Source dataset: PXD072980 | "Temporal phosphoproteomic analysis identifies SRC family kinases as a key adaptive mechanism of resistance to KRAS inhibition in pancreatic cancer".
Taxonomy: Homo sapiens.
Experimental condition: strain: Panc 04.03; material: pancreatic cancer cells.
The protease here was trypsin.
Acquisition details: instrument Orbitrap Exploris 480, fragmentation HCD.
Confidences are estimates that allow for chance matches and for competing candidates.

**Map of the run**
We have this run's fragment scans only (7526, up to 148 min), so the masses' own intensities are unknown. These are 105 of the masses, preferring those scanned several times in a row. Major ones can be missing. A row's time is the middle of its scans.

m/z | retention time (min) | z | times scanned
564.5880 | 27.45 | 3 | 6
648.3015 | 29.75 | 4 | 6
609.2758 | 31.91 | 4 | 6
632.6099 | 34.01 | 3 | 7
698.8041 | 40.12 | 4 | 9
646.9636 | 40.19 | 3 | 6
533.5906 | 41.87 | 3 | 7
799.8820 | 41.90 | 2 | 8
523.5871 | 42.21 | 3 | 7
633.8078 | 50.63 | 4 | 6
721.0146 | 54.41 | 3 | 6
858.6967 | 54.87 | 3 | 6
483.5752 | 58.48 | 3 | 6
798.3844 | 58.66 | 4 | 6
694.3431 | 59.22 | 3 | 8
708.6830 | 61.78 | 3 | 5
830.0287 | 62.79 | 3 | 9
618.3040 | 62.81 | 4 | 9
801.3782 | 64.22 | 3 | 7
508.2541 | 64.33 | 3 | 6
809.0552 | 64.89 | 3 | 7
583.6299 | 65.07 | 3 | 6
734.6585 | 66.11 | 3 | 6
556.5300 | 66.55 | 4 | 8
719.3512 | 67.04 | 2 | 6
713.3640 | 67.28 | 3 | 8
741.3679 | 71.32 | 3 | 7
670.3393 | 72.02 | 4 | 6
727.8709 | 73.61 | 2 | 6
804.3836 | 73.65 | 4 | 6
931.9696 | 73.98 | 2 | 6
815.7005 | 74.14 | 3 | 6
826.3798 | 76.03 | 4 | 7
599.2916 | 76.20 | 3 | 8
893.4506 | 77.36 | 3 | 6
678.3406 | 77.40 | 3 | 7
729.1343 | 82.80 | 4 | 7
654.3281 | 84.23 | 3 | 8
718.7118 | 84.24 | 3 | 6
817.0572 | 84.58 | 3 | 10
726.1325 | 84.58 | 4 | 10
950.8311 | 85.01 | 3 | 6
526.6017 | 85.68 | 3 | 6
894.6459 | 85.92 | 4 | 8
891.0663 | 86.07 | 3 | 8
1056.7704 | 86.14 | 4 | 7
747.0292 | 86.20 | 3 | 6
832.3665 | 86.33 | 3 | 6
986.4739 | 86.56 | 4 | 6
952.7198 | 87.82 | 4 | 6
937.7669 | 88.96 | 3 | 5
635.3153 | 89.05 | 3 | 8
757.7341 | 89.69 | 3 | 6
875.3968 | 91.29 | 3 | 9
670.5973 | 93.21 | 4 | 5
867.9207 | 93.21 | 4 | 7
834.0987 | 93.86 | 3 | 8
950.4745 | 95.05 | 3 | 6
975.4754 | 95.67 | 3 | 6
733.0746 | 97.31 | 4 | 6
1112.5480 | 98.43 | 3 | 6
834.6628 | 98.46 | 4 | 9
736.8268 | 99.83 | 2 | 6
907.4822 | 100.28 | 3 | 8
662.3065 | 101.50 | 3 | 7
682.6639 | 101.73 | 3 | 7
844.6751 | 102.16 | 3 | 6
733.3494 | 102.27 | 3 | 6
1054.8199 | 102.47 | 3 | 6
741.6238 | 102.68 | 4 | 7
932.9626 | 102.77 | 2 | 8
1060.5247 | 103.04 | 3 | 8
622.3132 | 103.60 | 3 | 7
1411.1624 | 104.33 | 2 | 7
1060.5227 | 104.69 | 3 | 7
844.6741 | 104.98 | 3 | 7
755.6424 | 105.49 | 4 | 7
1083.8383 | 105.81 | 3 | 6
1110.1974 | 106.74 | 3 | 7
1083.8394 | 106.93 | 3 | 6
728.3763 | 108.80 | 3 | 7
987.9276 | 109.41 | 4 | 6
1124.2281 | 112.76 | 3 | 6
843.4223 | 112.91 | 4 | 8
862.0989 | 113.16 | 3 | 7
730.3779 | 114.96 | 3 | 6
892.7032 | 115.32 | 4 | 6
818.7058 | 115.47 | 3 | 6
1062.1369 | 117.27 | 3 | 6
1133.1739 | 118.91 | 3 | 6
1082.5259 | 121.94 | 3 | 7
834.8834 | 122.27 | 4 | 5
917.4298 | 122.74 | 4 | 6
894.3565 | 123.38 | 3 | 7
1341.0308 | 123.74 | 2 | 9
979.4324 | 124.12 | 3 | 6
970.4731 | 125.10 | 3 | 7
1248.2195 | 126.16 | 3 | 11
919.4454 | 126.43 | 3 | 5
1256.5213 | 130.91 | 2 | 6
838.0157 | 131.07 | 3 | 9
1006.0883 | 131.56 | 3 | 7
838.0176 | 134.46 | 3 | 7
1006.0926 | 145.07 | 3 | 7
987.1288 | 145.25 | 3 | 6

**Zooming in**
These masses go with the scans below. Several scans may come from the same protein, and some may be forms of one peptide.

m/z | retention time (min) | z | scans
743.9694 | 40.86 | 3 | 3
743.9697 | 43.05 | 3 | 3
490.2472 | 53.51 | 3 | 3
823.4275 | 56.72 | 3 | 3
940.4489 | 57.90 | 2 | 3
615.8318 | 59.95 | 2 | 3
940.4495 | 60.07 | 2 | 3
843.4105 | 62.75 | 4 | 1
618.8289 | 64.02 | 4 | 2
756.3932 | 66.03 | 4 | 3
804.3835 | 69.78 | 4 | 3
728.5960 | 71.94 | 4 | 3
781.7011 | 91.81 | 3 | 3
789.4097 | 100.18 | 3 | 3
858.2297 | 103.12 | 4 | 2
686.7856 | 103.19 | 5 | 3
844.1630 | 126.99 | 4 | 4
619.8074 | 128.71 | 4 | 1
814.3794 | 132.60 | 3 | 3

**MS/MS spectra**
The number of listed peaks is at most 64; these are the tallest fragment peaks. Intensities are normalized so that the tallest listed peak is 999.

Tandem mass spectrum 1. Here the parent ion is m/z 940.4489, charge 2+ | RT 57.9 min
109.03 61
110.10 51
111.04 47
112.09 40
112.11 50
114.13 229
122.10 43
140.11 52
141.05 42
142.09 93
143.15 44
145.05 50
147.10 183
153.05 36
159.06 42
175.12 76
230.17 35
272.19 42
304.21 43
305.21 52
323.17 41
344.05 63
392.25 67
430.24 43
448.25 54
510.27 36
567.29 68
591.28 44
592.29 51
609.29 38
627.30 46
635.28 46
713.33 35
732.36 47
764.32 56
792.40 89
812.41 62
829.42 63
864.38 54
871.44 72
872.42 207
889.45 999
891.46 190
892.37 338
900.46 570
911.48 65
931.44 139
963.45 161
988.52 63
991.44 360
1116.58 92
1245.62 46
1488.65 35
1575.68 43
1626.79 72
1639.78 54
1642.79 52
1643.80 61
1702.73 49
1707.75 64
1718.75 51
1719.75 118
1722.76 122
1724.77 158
Candidate: [TMTpro]-SY[Phospho]EQVPPQGFTSR (0.99)
Fragment assignments: 112.09 = imm. R-NH3; 175.12 = y1; 305.21 = whole tag; 323.17 = PPQ internal; 392.25 = b1; 510.27 = y4; 567.29 = y5; 635.28 = b2; 764.32 = b3; 792.40 = y7; 864.38 = a4; 871.44 = y8-H2O; 872.42 = y8-NH3; 889.45 = y8; 891.46 = precursor-H3PO4²⁺; 892.37 = b4; 931.44 = precursor-H2O²⁺; 963.45 = a5; 988.52 = y9; 991.44 = b5; 1116.58 = y10; 1245.62 = y11; 1488.65 = y12

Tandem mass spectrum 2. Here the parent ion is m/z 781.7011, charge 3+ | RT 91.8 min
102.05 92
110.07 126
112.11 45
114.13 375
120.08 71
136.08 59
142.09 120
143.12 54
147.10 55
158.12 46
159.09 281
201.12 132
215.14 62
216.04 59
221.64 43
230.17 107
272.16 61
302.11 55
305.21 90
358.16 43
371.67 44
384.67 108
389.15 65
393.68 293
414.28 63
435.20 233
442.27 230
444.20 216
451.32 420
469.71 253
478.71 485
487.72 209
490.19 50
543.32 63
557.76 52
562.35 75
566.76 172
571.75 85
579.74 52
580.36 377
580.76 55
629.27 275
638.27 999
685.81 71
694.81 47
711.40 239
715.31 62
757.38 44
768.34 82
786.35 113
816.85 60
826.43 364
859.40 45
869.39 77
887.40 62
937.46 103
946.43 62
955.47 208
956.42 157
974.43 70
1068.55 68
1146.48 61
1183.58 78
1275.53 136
Candidate: [TMTpro]-HTY[Phospho]TSWDLEDMEK[TMTpro] (0.99)
Fragment assignments: 102.05 = imm. E; 110.07 = imm. H; 136.08 = imm. Y; 159.09 = imm. W; 216.04 = imm. Y(ph); 221.64 = b1²⁺; 272.16 = b2²⁺; 302.11 = WD internal; 305.21 = whole tag; 358.16 = DLE internal; 384.67 = b3-H2O²⁺; 389.15 = SWD internal; 393.68 = b3²⁺; 414.28 = a1; 435.20 = b4-H2O²⁺; 442.27 = b1; 444.20 = b4²⁺; 451.32 = y1; 478.71 = b5-H2O²⁺; 487.72 = b5²⁺; 490.19 = TSWD internal; 543.32 = b2; 562.35 = y2-H2O; 571.75 = b6-H2O²⁺; 580.36 = y2; 580.76 = b6²⁺; 629.27 = b7-H2O²⁺; 638.27 = b7²⁺; 685.81 = b8-H2O²⁺; 694.81 = b8²⁺; 711.40 = y3; 768.34 = b3-H2O; 786.35 = b3; 816.85 = b10²⁺; 826.43 = y4; 859.40 = a4; 869.39 = b4-H2O; 887.40 = b4; 937.46 = y5-H2O; 946.43 = a5; 955.47 = y5; 956.42 = b5-H2O; 974.43 = b5; 1068.55 = y6; 1183.58 = y7; 1275.53 = b7

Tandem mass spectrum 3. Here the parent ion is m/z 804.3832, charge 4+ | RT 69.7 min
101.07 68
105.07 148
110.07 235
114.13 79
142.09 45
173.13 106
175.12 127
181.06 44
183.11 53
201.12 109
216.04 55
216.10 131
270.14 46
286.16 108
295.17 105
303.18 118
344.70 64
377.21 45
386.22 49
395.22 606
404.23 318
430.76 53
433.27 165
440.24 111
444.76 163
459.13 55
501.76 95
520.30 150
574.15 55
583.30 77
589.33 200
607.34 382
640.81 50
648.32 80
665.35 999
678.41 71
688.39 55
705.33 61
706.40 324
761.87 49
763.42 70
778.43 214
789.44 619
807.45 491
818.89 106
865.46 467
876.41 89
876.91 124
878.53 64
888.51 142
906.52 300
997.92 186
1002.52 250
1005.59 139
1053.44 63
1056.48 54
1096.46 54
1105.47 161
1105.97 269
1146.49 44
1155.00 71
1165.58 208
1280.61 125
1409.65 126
Candidate: [TMTpro]-QSSVTVVSQY[Phospho]DNLEDYHSLPQHQR (0.98)
Fragment assignments: 101.07 = imm. Q; 110.07 = imm. H; 173.13 = VT-CO internal; 175.12 = y1; 183.11 = VT-H2O internal; 201.12 = VT internal; 216.04 = imm. Y(ph); 216.10 = SQ internal; 303.18 = y2; 433.27 = b1; 440.24 = y3; 459.13 = SQY[Phospho] internal; 501.76 = y8²⁺; 520.30 = b2; 574.15 = SQY[Phospho]D internal; 583.30 = y9²⁺; 589.33 = b3-H2O; 607.34 = b3; 640.81 = y10²⁺; 648.32 = y5-NH3; 665.35 = y5; 678.41 = a4; 688.39 = b4-H2O; 705.33 = y11²⁺; 706.40 = b4; 761.87 = y12²⁺; 778.43 = y6; 789.44 = b5-H2O; 807.45 = b5; 818.89 = y13²⁺; 865.46 = y7; 876.41 = y14²⁺; 876.91 = y14²⁺ 13C; 878.53 = a6; 888.51 = b6-H2O; 906.52 = b6; 997.92 = y15²⁺; 1002.52 = y8; 1005.59 = b7; 1053.44 = y16-NH3²⁺; 1096.46 = y17-H2O²⁺; 1105.47 = y17²⁺; 1105.97 = y17²⁺ 13C; 1146.49 = y18-NH3²⁺; 1155.00 = y18²⁺; 1165.58 = y9; 1280.61 = y10; 1409.65 = y11

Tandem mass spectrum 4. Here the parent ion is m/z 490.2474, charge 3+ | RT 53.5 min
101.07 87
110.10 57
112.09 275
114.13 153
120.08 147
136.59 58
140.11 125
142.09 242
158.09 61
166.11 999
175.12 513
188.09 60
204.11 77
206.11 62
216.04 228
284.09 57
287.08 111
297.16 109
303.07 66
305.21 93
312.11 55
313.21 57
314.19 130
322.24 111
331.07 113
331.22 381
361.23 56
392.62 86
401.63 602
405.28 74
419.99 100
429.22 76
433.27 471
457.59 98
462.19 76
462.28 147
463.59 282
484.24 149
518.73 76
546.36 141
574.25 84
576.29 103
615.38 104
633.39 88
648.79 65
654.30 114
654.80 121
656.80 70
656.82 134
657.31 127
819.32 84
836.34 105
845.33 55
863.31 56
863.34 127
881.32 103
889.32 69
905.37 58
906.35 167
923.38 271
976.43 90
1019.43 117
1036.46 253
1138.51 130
Candidate: [TMTpro]-QLSY[Phospho]FDRR (0.99)
Fragment assignments: 101.07 = imm. Q; 112.09 = imm. R-NH3; 120.08 = imm. F; 158.09 = y1-NH3; 166.11 = y2²⁺; 175.12 = y1; 216.04 = imm. Y(ph); 297.16 = y4²⁺; 303.07 = SY[Phospho]-CO internal; 305.21 = whole tag; 313.21 = y2-H2O; 314.19 = y2-NH3; 331.07 = SY[Phospho] internal; 331.22 = y2; 405.28 = a1; 429.22 = y3-NH3; 433.27 = b1; 457.59 = precursor-H3PO4³⁺; 462.19 = y6²⁺; 484.24 = precursor-H2O³⁺; 518.73 = y7²⁺; 546.36 = b2; 576.29 = y4-NH3; 615.38 = b3-H2O; 633.39 = b3; 819.32 = y5-NH3; 836.34 = y5; 905.37 = y6-H2O; 906.35 = y6-NH3; 923.38 = y6; 1019.43 = y7-NH3; 1036.46 = y7; 1138.51 = b6

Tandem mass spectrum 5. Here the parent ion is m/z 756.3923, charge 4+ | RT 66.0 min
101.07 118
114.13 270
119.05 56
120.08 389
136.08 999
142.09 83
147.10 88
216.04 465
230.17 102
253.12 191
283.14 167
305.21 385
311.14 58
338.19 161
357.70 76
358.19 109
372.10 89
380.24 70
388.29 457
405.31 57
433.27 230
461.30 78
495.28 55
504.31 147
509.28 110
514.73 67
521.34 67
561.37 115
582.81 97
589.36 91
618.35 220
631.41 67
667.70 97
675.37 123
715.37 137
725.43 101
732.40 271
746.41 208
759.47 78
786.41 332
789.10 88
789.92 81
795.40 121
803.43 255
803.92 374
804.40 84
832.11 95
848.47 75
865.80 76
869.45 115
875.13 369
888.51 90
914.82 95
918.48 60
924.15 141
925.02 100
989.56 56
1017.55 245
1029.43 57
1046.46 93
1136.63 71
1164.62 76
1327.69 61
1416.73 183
Candidate: [TMTpro]-QANGGAY[Phospho]QK[TMTpro]PTK[TMTpro]QEEFYA (0.99)
Fragment assignments: 101.07 = imm. Q; 120.08 = imm. F; 136.08 = imm. Y; 216.04 = imm. Y(ph); 253.12 = y2; 283.14 = FY-CO internal; 305.21 = whole tag; 311.14 = FY internal; 372.10 = Y[Phospho]Q internal; 433.27 = b1; 504.31 = b2; 561.37 = QK[TMTpro] internal; 618.35 = b3; 631.41 = K[TMTpro]PT internal; 675.37 = b4; 715.37 = b5-NH3; 732.40 = b5; 746.41 = b12³⁺; 759.47 = QK[TMTpro]PT internal; 786.41 = b6-NH3; 789.10 = b13³⁺; 795.40 = b9-NH3²⁺; 803.43 = b6; 803.92 = b9²⁺; 804.40 = Y[Phospho]QK[TMTpro] internal; 832.11 = b14³⁺; 875.13 = b15³⁺; 888.51 = PTK[TMTpro]QE internal; 924.15 = b16³⁺; 925.02 = y10²⁺; 1017.55 = PTK[TMTpro]QEE internal; 1029.43 = b7-NH3; 1046.46 = b7; 1416.73 = y9

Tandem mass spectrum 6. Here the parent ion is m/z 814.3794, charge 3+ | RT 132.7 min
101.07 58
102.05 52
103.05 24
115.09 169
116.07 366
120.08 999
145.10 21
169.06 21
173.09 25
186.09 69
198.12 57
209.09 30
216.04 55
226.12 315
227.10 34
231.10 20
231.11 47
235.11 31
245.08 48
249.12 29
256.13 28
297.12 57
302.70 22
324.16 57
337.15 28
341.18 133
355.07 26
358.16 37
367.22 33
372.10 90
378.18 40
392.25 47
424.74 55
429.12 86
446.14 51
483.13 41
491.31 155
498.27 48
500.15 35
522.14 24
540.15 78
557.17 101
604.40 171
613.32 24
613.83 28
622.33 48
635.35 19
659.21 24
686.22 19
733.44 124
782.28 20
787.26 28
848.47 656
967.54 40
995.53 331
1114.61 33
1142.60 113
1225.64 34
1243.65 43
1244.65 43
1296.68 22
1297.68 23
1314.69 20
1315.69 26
Candidate: [TMTpro]-SVLEDFFTATEGQY[Phospho]QPQP (0.85); or [TMTpro]-SVLEDFFTAT[Phospho]EGQYQPQP (0.15)
The site of the modification is ambiguous.
Fragment assignments, assuming the first: 101.07 = imm. Q; 102.05 = imm. E; 116.07 = y1; 120.08 = imm. F; 145.10 = TA-CO internal; 173.09 = TA internal; 186.09 = GQ internal; 216.04 = imm. Y(ph); 226.12 = y2-H2O; 227.10 = y2-NH3; 231.10 = TE internal; 231.11 = FT-H2O internal; 245.08 = ED internal; 249.12 = FT internal; 324.16 = y3-NH3; 341.18 = y3; 358.16 = LED internal; 372.10 = QY[Phospho] internal; 392.25 = b1; 429.12 = GQY[Phospho] internal; 491.31 = b2; 500.15 = QY[Phospho]Q internal; 557.17 = GQY[Phospho]Q internal; 604.40 = b3; 733.44 = b4; 848.47 = b5; 967.54 = a6; 995.53 = b6; 1114.61 = a7; 1142.60 = b7; 1225.64 = b8-H2O; 1243.65 = b8; 1244.65 = b8 13C; 1296.68 = b9-H2O; 1297.68 = b9-H2O 13C; 1314.69 = b9; 1315.69 = b9 13C

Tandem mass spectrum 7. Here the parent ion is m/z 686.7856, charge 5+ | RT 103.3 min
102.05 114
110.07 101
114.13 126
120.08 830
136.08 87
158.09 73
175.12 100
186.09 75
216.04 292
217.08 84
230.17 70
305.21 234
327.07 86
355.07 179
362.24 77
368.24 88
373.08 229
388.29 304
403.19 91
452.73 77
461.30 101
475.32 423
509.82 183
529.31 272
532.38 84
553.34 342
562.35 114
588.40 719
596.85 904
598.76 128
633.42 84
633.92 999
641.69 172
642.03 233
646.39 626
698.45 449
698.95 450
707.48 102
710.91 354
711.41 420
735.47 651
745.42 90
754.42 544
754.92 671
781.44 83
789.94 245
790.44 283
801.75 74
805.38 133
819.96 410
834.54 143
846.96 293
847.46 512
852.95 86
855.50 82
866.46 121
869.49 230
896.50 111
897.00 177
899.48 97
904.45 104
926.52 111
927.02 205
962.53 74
Candidate: [TMTpro]-GILFVK[TMTpro]EY[Phospho]VNASEVSSGK[TMTpro]PVSAR (0.99)
Fragment assignments: 102.05 = imm. E; 120.08 = imm. F; 136.08 = imm. Y; 158.09 = y1-NH3; 175.12 = y1; 186.09 = NA internal; 216.04 = imm. Y(ph); 217.08 = SE internal; 305.21 = whole tag; 355.07 = EY[Phospho]-H2O internal; 362.24 = b1; 373.08 = EY[Phospho] internal; 475.32 = b2; 509.82 = y7²⁺; 529.31 = y5; 532.38 = VK[TMTpro] internal; 553.34 = y8²⁺; 562.35 = K[TMTpro]E internal; 588.40 = b3; 596.85 = y9²⁺; 633.92 = b6²⁺; 646.39 = y10²⁺; 698.45 = b7²⁺; 698.95 = b7²⁺ 13C; 707.48 = a4; 710.91 = y11²⁺; 711.41 = y11²⁺ 13C; 735.47 = b4; 745.42 = y12-H2O²⁺; 754.42 = y12²⁺; 754.92 = y12²⁺ 13C; 789.94 = y13²⁺; 790.44 = y13²⁺ 13C; 805.38 = K[TMTpro]EY[Phospho] internal; 819.96 = b8²⁺; 834.54 = b5; 846.96 = y14²⁺; 847.46 = y14²⁺ 13C; 869.49 = b9²⁺; 896.50 = y15²⁺; 897.00 = y15²⁺ 13C; 904.45 = VK[TMTpro]EY[Phospho] internal; 926.52 = b10²⁺; 927.02 = b10²⁺ 13C

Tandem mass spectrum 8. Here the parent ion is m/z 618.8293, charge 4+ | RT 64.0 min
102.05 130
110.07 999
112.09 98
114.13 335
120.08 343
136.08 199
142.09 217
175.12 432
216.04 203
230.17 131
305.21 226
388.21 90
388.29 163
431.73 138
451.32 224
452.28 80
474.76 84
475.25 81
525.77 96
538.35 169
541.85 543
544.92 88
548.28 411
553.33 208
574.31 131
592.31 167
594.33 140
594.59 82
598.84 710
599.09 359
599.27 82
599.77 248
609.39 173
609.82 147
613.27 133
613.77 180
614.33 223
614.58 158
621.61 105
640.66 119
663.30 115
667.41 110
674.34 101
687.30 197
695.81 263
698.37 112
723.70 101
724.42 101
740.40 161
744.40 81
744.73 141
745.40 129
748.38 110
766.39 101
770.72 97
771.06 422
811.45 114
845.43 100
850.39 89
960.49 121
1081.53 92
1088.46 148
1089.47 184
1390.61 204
Candidate: [TMTpro]-FTPK[TMTpro]PY[Phospho]TSSARPFER (0.99)
Fragment assignments: 102.05 = imm. E; 112.09 = imm. R-NH3; 120.08 = imm. F; 136.08 = imm. Y; 175.12 = y1; 216.04 = imm. Y(ph); 305.21 = whole tag; 388.21 = y6²⁺; 431.73 = y7²⁺; 452.28 = b1; 475.25 = y8²⁺; 525.77 = y9²⁺; 541.85 = b4²⁺; 548.28 = y4; 553.33 = b2; 594.33 = precursor-H3PO4⁴⁺; 594.59 = precursor-H3PO4⁴⁺ 13C; 614.33 = precursor-H2O⁴⁺; 614.58 = precursor-NH3⁴⁺; 640.66 = y13³⁺; 674.34 = y14³⁺; 687.30 = y11-NH3²⁺; 695.81 = y11²⁺; 960.49 = y13²⁺; 1390.61 = y11

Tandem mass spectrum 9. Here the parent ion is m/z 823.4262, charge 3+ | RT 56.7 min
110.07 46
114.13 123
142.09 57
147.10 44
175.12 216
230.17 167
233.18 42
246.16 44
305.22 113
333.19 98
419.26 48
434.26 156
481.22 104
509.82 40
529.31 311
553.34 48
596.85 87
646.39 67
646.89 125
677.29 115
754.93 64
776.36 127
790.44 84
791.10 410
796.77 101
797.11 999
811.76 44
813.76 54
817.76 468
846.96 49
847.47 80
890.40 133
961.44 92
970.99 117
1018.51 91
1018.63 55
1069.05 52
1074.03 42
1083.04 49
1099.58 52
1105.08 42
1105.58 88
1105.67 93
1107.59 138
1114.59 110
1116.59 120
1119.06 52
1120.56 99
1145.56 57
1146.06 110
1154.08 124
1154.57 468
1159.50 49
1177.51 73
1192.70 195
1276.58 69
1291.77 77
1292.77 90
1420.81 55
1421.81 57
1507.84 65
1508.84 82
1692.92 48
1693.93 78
Against scan 7, the neutral mass is about 961.63 Da lighter. Shared peaks include scan 7's y1, y5, y7²⁺, y8²⁺, y9²⁺, y10²⁺ and y14²⁺.
Candidate: [TMTpro]-EY[Phospho]VNASEVSSGK[TMTpro]PVSAR (0.99)
Fragment assignments: 175.12 = y1; 246.16 = y2; 305.22 = whole tag; 333.19 = y3; 434.26 = b1; 509.82 = y7²⁺; 529.31 = y5; 553.34 = y8²⁺; 596.85 = y9²⁺; 646.39 = y10²⁺; 677.29 = b2; 776.36 = b3; 817.76 = precursor-NH3³⁺; 846.96 = y14²⁺; 847.47 = y14²⁺ 13C; 890.40 = b4; 961.44 = b5; 1018.63 = y7; 1105.67 = y8; 1159.50 = b7-H2O; 1177.51 = b7; 1192.70 = y9; 1276.58 = b8; 1291.77 = y10; 1292.77 = y10 13C; 1420.81 = y11; 1421.81 = y11 13C; 1507.84 = y12; 1508.84 = y12 13C; 1692.92 = y14; 1693.93 = y14 13C

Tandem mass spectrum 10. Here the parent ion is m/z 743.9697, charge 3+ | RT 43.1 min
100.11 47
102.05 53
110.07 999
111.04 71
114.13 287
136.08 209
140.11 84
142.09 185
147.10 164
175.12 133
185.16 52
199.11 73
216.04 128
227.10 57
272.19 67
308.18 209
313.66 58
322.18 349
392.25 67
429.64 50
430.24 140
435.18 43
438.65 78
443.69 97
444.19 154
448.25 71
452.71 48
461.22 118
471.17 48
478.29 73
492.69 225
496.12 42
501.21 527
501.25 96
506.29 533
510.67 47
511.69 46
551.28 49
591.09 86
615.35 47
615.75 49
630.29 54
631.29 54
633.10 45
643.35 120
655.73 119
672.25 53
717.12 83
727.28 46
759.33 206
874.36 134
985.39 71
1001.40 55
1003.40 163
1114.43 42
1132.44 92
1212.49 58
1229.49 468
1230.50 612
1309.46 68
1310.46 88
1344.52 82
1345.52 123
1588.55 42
Candidate: [TMTpro]-SNHY[Phospho]DPEEDEEYYR (0.99)
Fragment assignments: 102.05 = imm. E; 110.07 = imm. H; 136.08 = imm. Y; 175.12 = y1; 199.11 = PE-CO internal; 216.04 = imm. Y(ph); 227.10 = PE internal; 313.66 = b3-NH3²⁺; 322.18 = b3²⁺; 392.25 = b1; 435.18 = b4-NH3²⁺; 443.69 = b4²⁺; 471.17 = DPEE internal; 478.29 = a2; 492.69 = b5-NH3²⁺; 496.12 = HY[Phospho]D internal; 501.21 = b5²⁺; 501.25 = y3; 506.29 = b2; 615.35 = a3; 630.29 = y4; 643.35 = b3; 727.28 = b9-H2O²⁺; 759.33 = y5; 874.36 = y6; 985.39 = y7-H2O; 1001.40 = b5; 1003.40 = y7; 1114.43 = y8-H2O; 1132.44 = y8; 1229.49 = y9; 1230.50 = y9 13C; 1344.52 = y10; 1345.52 = y10 13C

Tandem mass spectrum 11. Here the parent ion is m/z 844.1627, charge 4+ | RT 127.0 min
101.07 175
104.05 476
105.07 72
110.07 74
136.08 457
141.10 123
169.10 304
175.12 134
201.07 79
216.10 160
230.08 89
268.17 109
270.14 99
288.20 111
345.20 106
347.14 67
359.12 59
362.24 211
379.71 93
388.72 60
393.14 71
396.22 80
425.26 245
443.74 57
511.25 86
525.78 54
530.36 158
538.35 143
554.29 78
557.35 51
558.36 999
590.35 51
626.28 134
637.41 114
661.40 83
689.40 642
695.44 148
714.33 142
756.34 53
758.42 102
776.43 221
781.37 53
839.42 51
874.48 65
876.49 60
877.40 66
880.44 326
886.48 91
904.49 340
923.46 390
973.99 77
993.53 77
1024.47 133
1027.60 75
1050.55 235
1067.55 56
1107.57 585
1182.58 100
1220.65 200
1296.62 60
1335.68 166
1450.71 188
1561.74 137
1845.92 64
Candidate: [TMTpro]-GPVMSQYDNMTPAVQDDLGGIY[Phospho]VIHLR (0.99)
Fragment assignments: 101.07 = imm. Q; 104.05 = imm. M; 110.07 = imm. H; 136.08 = imm. Y; 141.10 = PA-CO internal; 169.10 = PA internal; 175.12 = y1; 216.10 = SQ internal; 230.08 = DN internal; 268.17 = PAV internal; 270.14 = TPA internal; 288.20 = y2; 347.14 = MSQ internal; 359.12 = QDD internal; 362.24 = b1; 393.14 = YDN internal; 396.22 = PAVQ internal; 425.26 = y3; 511.25 = PAVQD internal; 525.78 = y8²⁺; 530.36 = a3; 538.35 = y4; 554.29 = y9²⁺; 558.36 = b3; 626.28 = PAVQDD internal; 637.41 = y5; 661.40 = a4; 689.40 = b4; 758.42 = b5-H2O; 776.43 = b5; 781.37 = y13-NH3²⁺; 839.42 = y14²⁺; 876.49 = a6; 880.44 = y6; 886.48 = b6-H2O; 904.49 = b6; 923.46 = y16²⁺; 973.99 = y17²⁺; 993.53 = y7; 1050.55 = y8; 1067.55 = b7; 1107.57 = y9; 1182.58 = b8; 1220.65 = y10; 1296.62 = b9; 1335.68 = y11; 1450.71 = y12; 1561.74 = y13-NH3; 1845.92 = y16

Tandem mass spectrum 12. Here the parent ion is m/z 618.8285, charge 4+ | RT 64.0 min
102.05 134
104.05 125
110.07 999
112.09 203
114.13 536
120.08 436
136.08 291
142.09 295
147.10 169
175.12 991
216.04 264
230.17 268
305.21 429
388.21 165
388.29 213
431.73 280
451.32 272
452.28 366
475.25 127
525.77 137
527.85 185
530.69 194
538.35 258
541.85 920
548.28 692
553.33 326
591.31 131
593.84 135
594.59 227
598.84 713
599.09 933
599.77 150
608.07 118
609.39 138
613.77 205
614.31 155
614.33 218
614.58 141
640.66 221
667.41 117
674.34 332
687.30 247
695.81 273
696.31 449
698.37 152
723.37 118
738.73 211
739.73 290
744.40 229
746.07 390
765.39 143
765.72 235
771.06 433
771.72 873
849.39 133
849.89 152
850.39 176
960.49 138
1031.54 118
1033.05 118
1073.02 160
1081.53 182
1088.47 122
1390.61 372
Same precursor as scan 8 and at about the same time. Recurring here: that scan's y7²⁺, y8²⁺, y9²⁺, y11, y11²⁺, y13²⁺, y13³⁺ and y14³⁺.
Candidate: [TMTpro]-FTPK[TMTpro]PY[Phospho]TSSARPFER (0.99)
Fragment assignments: 102.05 = imm. E; 112.09 = imm. R-NH3; 120.08 = imm. F; 136.08 = imm. Y; 175.12 = y1; 216.04 = imm. Y(ph); 305.21 = whole tag; 388.21 = y6²⁺; 431.73 = y7²⁺; 452.28 = b1; 475.25 = y8²⁺; 525.77 = y9²⁺; 541.85 = b4²⁺; 548.28 = y4; 553.33 = b2; 614.33 = precursor-H2O⁴⁺; 614.58 = precursor-NH3⁴⁺; 640.66 = y13³⁺; 674.34 = y14³⁺; 687.30 = y11-NH3²⁺; 695.81 = y11²⁺; 696.31 = y11²⁺ 13C; 960.49 = y13²⁺; 1390.61 = y11

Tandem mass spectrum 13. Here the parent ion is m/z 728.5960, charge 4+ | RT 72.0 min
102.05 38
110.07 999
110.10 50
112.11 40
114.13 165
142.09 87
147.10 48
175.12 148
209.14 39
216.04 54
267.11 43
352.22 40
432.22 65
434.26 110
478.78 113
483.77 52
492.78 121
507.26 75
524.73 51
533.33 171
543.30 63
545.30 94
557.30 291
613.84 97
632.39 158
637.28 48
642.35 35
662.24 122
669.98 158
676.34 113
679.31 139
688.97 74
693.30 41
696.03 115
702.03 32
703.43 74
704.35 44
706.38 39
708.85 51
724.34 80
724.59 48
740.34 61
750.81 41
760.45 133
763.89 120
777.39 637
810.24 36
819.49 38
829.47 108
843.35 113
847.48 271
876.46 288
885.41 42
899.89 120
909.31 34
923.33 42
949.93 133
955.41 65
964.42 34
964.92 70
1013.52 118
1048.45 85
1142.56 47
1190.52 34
Candidate: [TMTpro]-EVVAGSHELGQDY[Phospho]EHVTMLQER (0.99)
Fragment assignments: 102.05 = imm. E; 110.07 = imm. H; 175.12 = y1; 216.04 = imm. Y(ph); 267.11 = HE internal; 432.22 = y3; 434.26 = b1; 483.77 = b7-H2O²⁺; 492.78 = b7²⁺; 507.26 = y8²⁺; 533.33 = b2; 545.30 = y4; 557.30 = b8²⁺; 613.84 = b9²⁺; 632.39 = b3; 642.35 = b10²⁺; 676.34 = y5; 679.31 = b15³⁺; 688.97 = y16³⁺; 693.30 = y10²⁺; 703.43 = b4; 706.38 = b11²⁺; 724.34 = precursor-NH3⁴⁺; 724.59 = precursor-NH3⁴⁺ 13C; 750.81 = y11²⁺; 760.45 = b5; 763.89 = b12²⁺; 777.39 = y6; 819.49 = a6; 829.47 = b6-H2O; 843.35 = y13²⁺; 847.48 = b6; 876.46 = y7; 885.41 = b13²⁺; 899.89 = y14²⁺; 949.93 = b14²⁺; 955.41 = y15-H2O²⁺; 964.42 = y15²⁺; 964.92 = y15²⁺ 13C; 1013.52 = y8; 1142.56 = y9

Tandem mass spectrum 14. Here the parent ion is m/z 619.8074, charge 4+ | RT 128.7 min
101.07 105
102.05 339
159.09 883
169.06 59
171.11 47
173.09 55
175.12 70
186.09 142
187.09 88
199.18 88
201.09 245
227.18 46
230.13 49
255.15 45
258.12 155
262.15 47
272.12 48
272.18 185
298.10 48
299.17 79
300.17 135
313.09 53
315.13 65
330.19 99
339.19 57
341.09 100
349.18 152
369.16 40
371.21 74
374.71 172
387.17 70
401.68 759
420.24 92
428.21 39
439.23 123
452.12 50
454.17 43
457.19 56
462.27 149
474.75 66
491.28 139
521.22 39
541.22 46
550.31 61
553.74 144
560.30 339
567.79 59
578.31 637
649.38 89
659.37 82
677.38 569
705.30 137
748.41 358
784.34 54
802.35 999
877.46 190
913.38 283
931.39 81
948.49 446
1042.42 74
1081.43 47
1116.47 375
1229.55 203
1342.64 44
Candidate: [TMTpro]-DASVAEAWLLGQEPY[Phospho]LSSR (0.99)
Fragment assignments: 101.07 = imm. Q; 102.05 = imm. E; 159.09 = imm. W; 171.11 = VA internal; 173.09 = AE-CO internal; 175.12 = y1; 186.09 = GQ internal; 199.18 = LL-CO internal; 201.09 = AE internal; 227.18 = LL internal; 230.13 = AW-CO internal; 258.12 = AW internal; 262.15 = y2; 272.12 = AEA internal; 272.18 = WL-CO internal; 299.17 = LGQ internal; 300.17 = WL internal; 313.09 = PY[Phospho]-CO internal; 315.13 = GQE internal; 341.09 = PY[Phospho] internal; 349.18 = y3; 369.16 = EAW-H2O internal; 371.21 = AWL internal; 387.17 = EAW internal; 401.68 = y6²⁺; 420.24 = b1; 428.21 = LGQE internal; 454.17 = PY[Phospho]L internal; 457.19 = y7-H2O²⁺; 462.27 = y4; 491.28 = b2; 521.22 = y8-H2O²⁺; 550.31 = a3; 560.30 = b3-H2O; 578.31 = b3; 649.38 = a4; 659.37 = b4-H2O; 677.38 = b4; 705.30 = y5; 748.41 = b5; 784.34 = y6-H2O; 802.35 = y6; 877.46 = b6; 913.38 = y7-H2O; 931.39 = y7; 948.49 = b7; 1042.42 = y8-NH3; 1116.47 = y9; 1229.55 = y10; 1342.64 = y11

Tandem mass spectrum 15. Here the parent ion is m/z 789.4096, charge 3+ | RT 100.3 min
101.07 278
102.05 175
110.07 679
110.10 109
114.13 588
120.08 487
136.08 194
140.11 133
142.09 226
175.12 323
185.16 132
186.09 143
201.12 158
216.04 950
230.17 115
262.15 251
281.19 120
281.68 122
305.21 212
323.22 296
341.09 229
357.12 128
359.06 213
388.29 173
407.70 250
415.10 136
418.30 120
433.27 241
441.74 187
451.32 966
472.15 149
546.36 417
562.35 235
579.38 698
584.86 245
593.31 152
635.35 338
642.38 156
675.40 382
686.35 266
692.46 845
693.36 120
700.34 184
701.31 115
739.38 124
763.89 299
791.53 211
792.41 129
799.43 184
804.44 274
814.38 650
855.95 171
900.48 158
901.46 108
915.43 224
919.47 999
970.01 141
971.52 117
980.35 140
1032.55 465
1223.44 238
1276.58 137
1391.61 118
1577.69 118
Candidate: [TMTpro]-QLEEDLY[Phospho]DGQVLQK[TMTpro] (0.99)
Fragment assignments: 101.07 = imm. Q; 102.05 = imm. E; 136.08 = imm. Y; 216.04 = imm. Y(ph); 281.68 = y2-NH3²⁺; 305.21 = whole tag; 433.27 = b1; 451.32 = y1; 472.15 = DLY[Phospho] internal; 546.36 = b2; 562.35 = y2-NH3; 579.38 = y2; 675.40 = b3; 692.46 = y3; 791.53 = y4; 804.44 = b4; 901.46 = b5-H2O; 919.47 = b5; 1032.55 = b6

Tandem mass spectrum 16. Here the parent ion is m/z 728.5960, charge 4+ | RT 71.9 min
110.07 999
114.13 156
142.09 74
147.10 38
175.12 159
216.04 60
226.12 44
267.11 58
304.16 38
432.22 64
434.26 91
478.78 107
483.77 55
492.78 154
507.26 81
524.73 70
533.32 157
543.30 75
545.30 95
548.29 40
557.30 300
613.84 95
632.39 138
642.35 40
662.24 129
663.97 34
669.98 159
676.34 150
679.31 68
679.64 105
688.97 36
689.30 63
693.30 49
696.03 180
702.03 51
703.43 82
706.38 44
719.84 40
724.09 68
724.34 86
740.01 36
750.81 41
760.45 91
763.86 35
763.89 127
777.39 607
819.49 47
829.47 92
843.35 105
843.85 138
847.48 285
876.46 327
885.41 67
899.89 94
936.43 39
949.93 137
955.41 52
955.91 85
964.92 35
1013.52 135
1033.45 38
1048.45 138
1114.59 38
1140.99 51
The same precursor as scan 13 and at about the same time. Shared peaks include that scan's y7, y8, y8²⁺, y10²⁺, y11²⁺, y13²⁺, y14²⁺ and y16³⁺.
Candidate: [TMTpro]-EVVAGSHELGQDY[Phospho]EHVTMLQER (0.99)
Fragment assignments: 110.07 = imm. H; 175.12 = y1; 216.04 = imm. Y(ph); 267.11 = HE internal; 304.16 = y2; 432.22 = y3; 434.26 = b1; 483.77 = b7-H2O²⁺; 492.78 = b7²⁺; 507.26 = y8²⁺; 533.32 = b2; 545.30 = y4; 548.29 = b8-H2O²⁺; 557.30 = b8²⁺; 613.84 = b9²⁺; 632.39 = b3; 642.35 = b10²⁺; 676.34 = y5; 679.31 = b15³⁺; 679.64 = b15³⁺ 13C; 688.97 = y16³⁺; 689.30 = y16³⁺ 13C; 693.30 = y10²⁺; 703.43 = b4; 706.38 = b11²⁺; 724.09 = precursor-H2O⁴⁺; 724.34 = precursor-NH3⁴⁺; 750.81 = y11²⁺; 760.45 = b5; 763.89 = b12²⁺; 777.39 = y6; 819.49 = a6; 829.47 = b6-H2O; 843.35 = y13²⁺; 843.85 = y13²⁺ 13C; 847.48 = b6; 876.46 = y7; 885.41 = b13²⁺; 899.89 = y14²⁺; 949.93 = b14²⁺; 955.41 = y15-H2O²⁺; 955.91 = y15-H2O²⁺ 13C; 1013.52 = y8

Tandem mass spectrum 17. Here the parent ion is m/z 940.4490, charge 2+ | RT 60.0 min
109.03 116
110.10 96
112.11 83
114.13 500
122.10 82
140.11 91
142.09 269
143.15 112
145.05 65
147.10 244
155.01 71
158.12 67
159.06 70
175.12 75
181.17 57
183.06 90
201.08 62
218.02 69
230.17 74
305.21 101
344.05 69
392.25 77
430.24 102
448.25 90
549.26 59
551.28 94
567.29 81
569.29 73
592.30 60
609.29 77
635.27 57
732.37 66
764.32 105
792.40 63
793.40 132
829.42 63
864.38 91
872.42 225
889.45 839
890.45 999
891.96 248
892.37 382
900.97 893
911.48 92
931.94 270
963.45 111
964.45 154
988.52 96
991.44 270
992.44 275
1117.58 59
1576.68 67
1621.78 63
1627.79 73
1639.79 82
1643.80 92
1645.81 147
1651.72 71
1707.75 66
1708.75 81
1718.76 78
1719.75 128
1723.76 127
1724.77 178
Same precursor as scan 1, but 2 min later. Shared peaks include scan 1's b3, b4, b5, y1, y5, y7, y8 and y9.
Candidate: [TMTpro]-SY[Phospho]EQVPPQGFTSR (0.99)
Fragment assignments: 175.12 = y1; 305.21 = whole tag; 392.25 = b1; 567.29 = y5; 635.27 = b2; 764.32 = b3; 792.40 = y7; 864.38 = a4; 872.42 = y8-NH3; 889.45 = y8; 892.37 = b4; 963.45 = a5; 988.52 = y9; 991.44 = b5; 992.44 = b5 13C

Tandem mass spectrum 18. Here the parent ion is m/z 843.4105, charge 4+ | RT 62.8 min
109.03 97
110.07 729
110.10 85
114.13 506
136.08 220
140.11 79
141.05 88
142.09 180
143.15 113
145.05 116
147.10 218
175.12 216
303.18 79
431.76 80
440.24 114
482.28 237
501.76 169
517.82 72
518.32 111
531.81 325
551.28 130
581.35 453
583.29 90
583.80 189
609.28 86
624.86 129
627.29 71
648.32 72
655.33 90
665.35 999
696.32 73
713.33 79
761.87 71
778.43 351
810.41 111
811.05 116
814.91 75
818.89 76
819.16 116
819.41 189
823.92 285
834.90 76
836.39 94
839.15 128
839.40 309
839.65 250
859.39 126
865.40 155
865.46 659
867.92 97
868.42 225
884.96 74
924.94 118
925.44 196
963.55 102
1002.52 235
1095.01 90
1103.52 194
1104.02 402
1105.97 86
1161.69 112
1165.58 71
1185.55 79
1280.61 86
Relative to scan 3, this peptide measures about 156.11 Da heavier. The peaks in common include that scan's y7, y8, y8²⁺, y9, y9²⁺, y10, y12²⁺ and y13²⁺. Shifted by that mass: scan 3's b5 to 963.55 (b6 here), b7 to 1161.69 (b8 here).
Candidate: [TMTpro]-RQSSVTVVSQY[Phospho]DNLEDYHSLPQHQR (0.99)
Fragment assignments: 110.07 = imm. H; 136.08 = imm. Y; 175.12 = y1; 303.18 = y2; 431.76 = b5²⁺; 440.24 = y3; 482.28 = b6²⁺; 501.76 = y8²⁺; 531.81 = b7²⁺; 581.35 = b8²⁺; 583.29 = y9²⁺; 624.86 = b9²⁺; 648.32 = y5-NH3; 665.35 = y5; 696.32 = y11-H2O²⁺; 761.87 = y12²⁺; 778.43 = y6; 810.41 = b11²⁺; 818.89 = y13²⁺; 839.15 = precursor-NH3⁴⁺; 839.40 = precursor-NH3⁴⁺ 13C; 839.65 = precursor-NH3⁴⁺ 13C2; 865.46 = y7; 867.92 = b12²⁺; 924.94 = b13²⁺; 925.44 = b13²⁺ 13C; 963.55 = b6; 1002.52 = y8; 1095.01 = b16-NH3²⁺; 1103.52 = b16²⁺; 1104.02 = b16²⁺ 13C; 1161.69 = b8; 1165.58 = y9; 1280.61 = y10

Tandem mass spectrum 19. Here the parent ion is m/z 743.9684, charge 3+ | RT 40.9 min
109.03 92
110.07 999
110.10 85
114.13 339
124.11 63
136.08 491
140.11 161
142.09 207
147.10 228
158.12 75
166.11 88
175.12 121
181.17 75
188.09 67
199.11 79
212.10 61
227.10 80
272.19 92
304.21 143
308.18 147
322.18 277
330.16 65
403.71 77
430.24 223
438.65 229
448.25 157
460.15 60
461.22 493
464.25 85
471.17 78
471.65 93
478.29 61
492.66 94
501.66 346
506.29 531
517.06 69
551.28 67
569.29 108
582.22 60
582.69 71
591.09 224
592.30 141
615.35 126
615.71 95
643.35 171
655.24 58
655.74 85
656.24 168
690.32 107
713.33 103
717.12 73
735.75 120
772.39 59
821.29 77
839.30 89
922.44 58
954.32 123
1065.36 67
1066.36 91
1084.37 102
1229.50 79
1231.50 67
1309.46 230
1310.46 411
The same precursor as scan 10, but 2 min earlier. A modification may sit on another residue here, which would move the fragments between the two sites. Recurring here: that scan's b2, b3, b3²⁺ and y1.
Candidate: [TMTpro]-SNHYDPEEDEEY[Phospho]YR (0.60); or [TMTpro]-SNHYDPEEDEEYY[Phospho]R (0.40)
The site of the modification is ambiguous.
Fragment assignments, assuming the first: 110.07 = imm. H; 136.08 = imm. Y; 175.12 = y1; 199.11 = PE-CO internal; 227.10 = PE internal; 322.18 = b3²⁺; 403.71 = b4²⁺; 461.22 = b5²⁺; 471.17 = DPEE internal; 478.29 = a2; 506.29 = b2; 615.35 = a3; 643.35 = b3; 655.24 = y9²⁺; 655.74 = y9²⁺ 13C; 821.29 = y5-H2O; 839.30 = y5; 954.32 = y6; 1065.36 = y7-H2O; 1309.46 = y9

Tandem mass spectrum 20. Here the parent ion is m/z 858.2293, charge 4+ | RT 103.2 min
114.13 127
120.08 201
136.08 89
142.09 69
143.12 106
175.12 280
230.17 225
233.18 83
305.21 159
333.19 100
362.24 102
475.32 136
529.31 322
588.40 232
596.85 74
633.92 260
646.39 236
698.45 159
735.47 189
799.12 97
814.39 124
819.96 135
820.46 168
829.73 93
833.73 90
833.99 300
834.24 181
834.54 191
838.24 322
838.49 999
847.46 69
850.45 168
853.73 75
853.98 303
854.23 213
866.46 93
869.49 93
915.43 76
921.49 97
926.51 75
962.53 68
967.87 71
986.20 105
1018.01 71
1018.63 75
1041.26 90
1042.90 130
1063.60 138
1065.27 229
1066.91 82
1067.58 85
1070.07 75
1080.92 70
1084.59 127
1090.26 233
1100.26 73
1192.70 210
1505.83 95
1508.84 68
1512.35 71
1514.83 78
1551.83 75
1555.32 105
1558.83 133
The same neutral mass as scan 7, in a different charge state and at about the same time. The peaks in common include that scan's b7²⁺, b8²⁺, b9²⁺, b10²⁺, y1, y5, y9²⁺ and y10²⁺.
Candidate: [TMTpro]-GILFVK[TMTpro]EY[Phospho]VNASEVSSGK[TMTpro]PVSAR (0.99)
Fragment assignments: 120.08 = imm. F; 136.08 = imm. Y; 175.12 = y1; 305.21 = whole tag; 333.19 = y3; 362.24 = b1; 475.32 = b2; 529.31 = y5; 588.40 = b3; 596.85 = y9²⁺; 633.92 = b6²⁺; 646.39 = y10²⁺; 698.45 = b7²⁺; 735.47 = b4; 819.96 = b8²⁺; 820.46 = b8²⁺ 13C; 833.73 = precursor-H3PO4⁴⁺; 833.99 = precursor-H3PO4⁴⁺ 13C; 834.24 = precursor-H3PO4⁴⁺ 13C2; 834.54 = b5; 853.73 = precursor-H2O⁴⁺; 853.98 = precursor-NH3⁴⁺; 854.23 = precursor-NH3⁴⁺ 13C; 869.49 = b9²⁺; 926.51 = b10²⁺; 967.87 = b18³⁺; 1018.01 = y16²⁺; 1018.63 = y7; 1070.07 = b13²⁺; 1192.70 = y9

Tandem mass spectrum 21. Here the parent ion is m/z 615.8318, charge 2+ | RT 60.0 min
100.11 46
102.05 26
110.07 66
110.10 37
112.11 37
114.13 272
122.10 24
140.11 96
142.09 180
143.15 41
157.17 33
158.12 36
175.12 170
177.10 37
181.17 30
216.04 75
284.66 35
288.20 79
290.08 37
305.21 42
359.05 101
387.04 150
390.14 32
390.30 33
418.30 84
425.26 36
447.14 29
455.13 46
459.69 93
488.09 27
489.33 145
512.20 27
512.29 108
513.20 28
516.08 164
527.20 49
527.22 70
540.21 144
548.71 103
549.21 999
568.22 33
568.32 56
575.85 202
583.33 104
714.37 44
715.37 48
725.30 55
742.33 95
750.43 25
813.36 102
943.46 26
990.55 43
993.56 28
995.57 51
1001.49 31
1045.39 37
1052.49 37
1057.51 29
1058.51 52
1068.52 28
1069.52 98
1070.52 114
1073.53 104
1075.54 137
Candidate: [TMTpro]-LAPY[Phospho]NIR (0.90)
Fragment assignments: 175.12 = y1; 216.04 = imm. Y(ph); 288.20 = y2; 305.21 = whole tag; 390.30 = a1; 418.30 = b1; 489.33 = b2; 725.30 = y5-NH3; 742.33 = y5; 813.36 = y6; 943.46 = b5

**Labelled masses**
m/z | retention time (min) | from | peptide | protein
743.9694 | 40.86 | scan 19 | [TMTpro]-SNHYDPEEDEEY[Phospho]YR (site uncertain) | TJP1
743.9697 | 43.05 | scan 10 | [TMTpro]-SNHY[Phospho]DPEEDEEYYR | TJP1
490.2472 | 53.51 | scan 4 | [TMTpro]-QLSY[Phospho]FDRR | TJP1
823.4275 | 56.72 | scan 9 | [TMTpro]-EY[Phospho]VNASEVSSGK[TMTpro]PVSAR | ZNF185
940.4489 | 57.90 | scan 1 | [TMTpro]-SY[Phospho]EQVPPQGFTSR | TJP1
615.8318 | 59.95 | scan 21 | [TMTpro]-LAPY[Phospho]NIR | ZNF185
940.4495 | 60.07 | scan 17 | [TMTpro]-SY[Phospho]EQVPPQGFTSR | TJP1
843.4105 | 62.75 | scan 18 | [TMTpro]-RQSSVTVVSQY[Phospho]DNLEDYHSLPQHQR | ARHGAP32
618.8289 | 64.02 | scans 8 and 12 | [TMTpro]-FTPK[TMTpro]PY[Phospho]TSSARPFER | TJP1
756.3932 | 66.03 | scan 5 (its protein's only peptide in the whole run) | [TMTpro]-QANGGAY[Phospho]QK[TMTpro]PTK[TMTpro]QEEFYA | SDC1 (rests on one peptide)
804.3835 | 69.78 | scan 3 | [TMTpro]-QSSVTVVSQY[Phospho]DNLEDYHSLPQHQR | ARHGAP32
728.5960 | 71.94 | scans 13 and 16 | [TMTpro]-EVVAGSHELGQDY[Phospho]EHVTMLQER | SPTBN1
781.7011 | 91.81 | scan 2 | [TMTpro]-HTY[Phospho]TSWDLEDMEK[TMTpro] | ARHGAP32
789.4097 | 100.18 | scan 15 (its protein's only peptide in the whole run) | [TMTpro]-QLEEDLY[Phospho]DGQVLQK[TMTpro] | PARVB (rests on one peptide)
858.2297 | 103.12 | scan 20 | [TMTpro]-GILFVK[TMTpro]EY[Phospho]VNASEVSSGK[TMTpro]PVSAR | ZNF185
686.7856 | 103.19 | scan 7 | [TMTpro]-GILFVK[TMTpro]EY[Phospho]VNASEVSSGK[TMTpro]PVSAR | ZNF185
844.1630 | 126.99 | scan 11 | [TMTpro]-GPVMSQYDNMTPAVQDDLGGIY[Phospho]VIHLR | ARHGAP32
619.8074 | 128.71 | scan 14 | [TMTpro]-DASVAEAWLLGQEPY[Phospho]LSSR | SPTBN1
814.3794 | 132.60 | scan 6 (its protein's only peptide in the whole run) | [TMTpro]-SVLEDFFTATEGQY[Phospho]QPQP (site uncertain) | LCK (rests on one peptide)

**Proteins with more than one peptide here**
- Scans 1, 4, 8, 10, 12, 17 and 19: 4 peptides of Tight junction protein 1 (TJP1, Q07157). These scans cover residues 1198-1210, 1343-1356, 1358-1365 and 1527-1541 of its 1748 residues.
- Scans 2, 3, 11 and 18: 4 peptides of Rho GTPase-activating protein 32 (ARHGAP32, A7KAX9). These scans cover residues 1737-1749, 1767-1793 and 2013-2037 of its 2087 residues.
- Scans 7, 9, 20 and 21: 3 peptides of Zinc finger protein 185 (ZNF185, O15231). These scans cover residues 144-150 and 574-596 of its 689 residues.
- Scans 13, 14 and 16: 2 peptides of Spectrin beta chain, non-erythrocytic 1 (SPTBN1, Q01082). These scans cover residues 1718-1739 and 2025-2043 of its 2364 residues.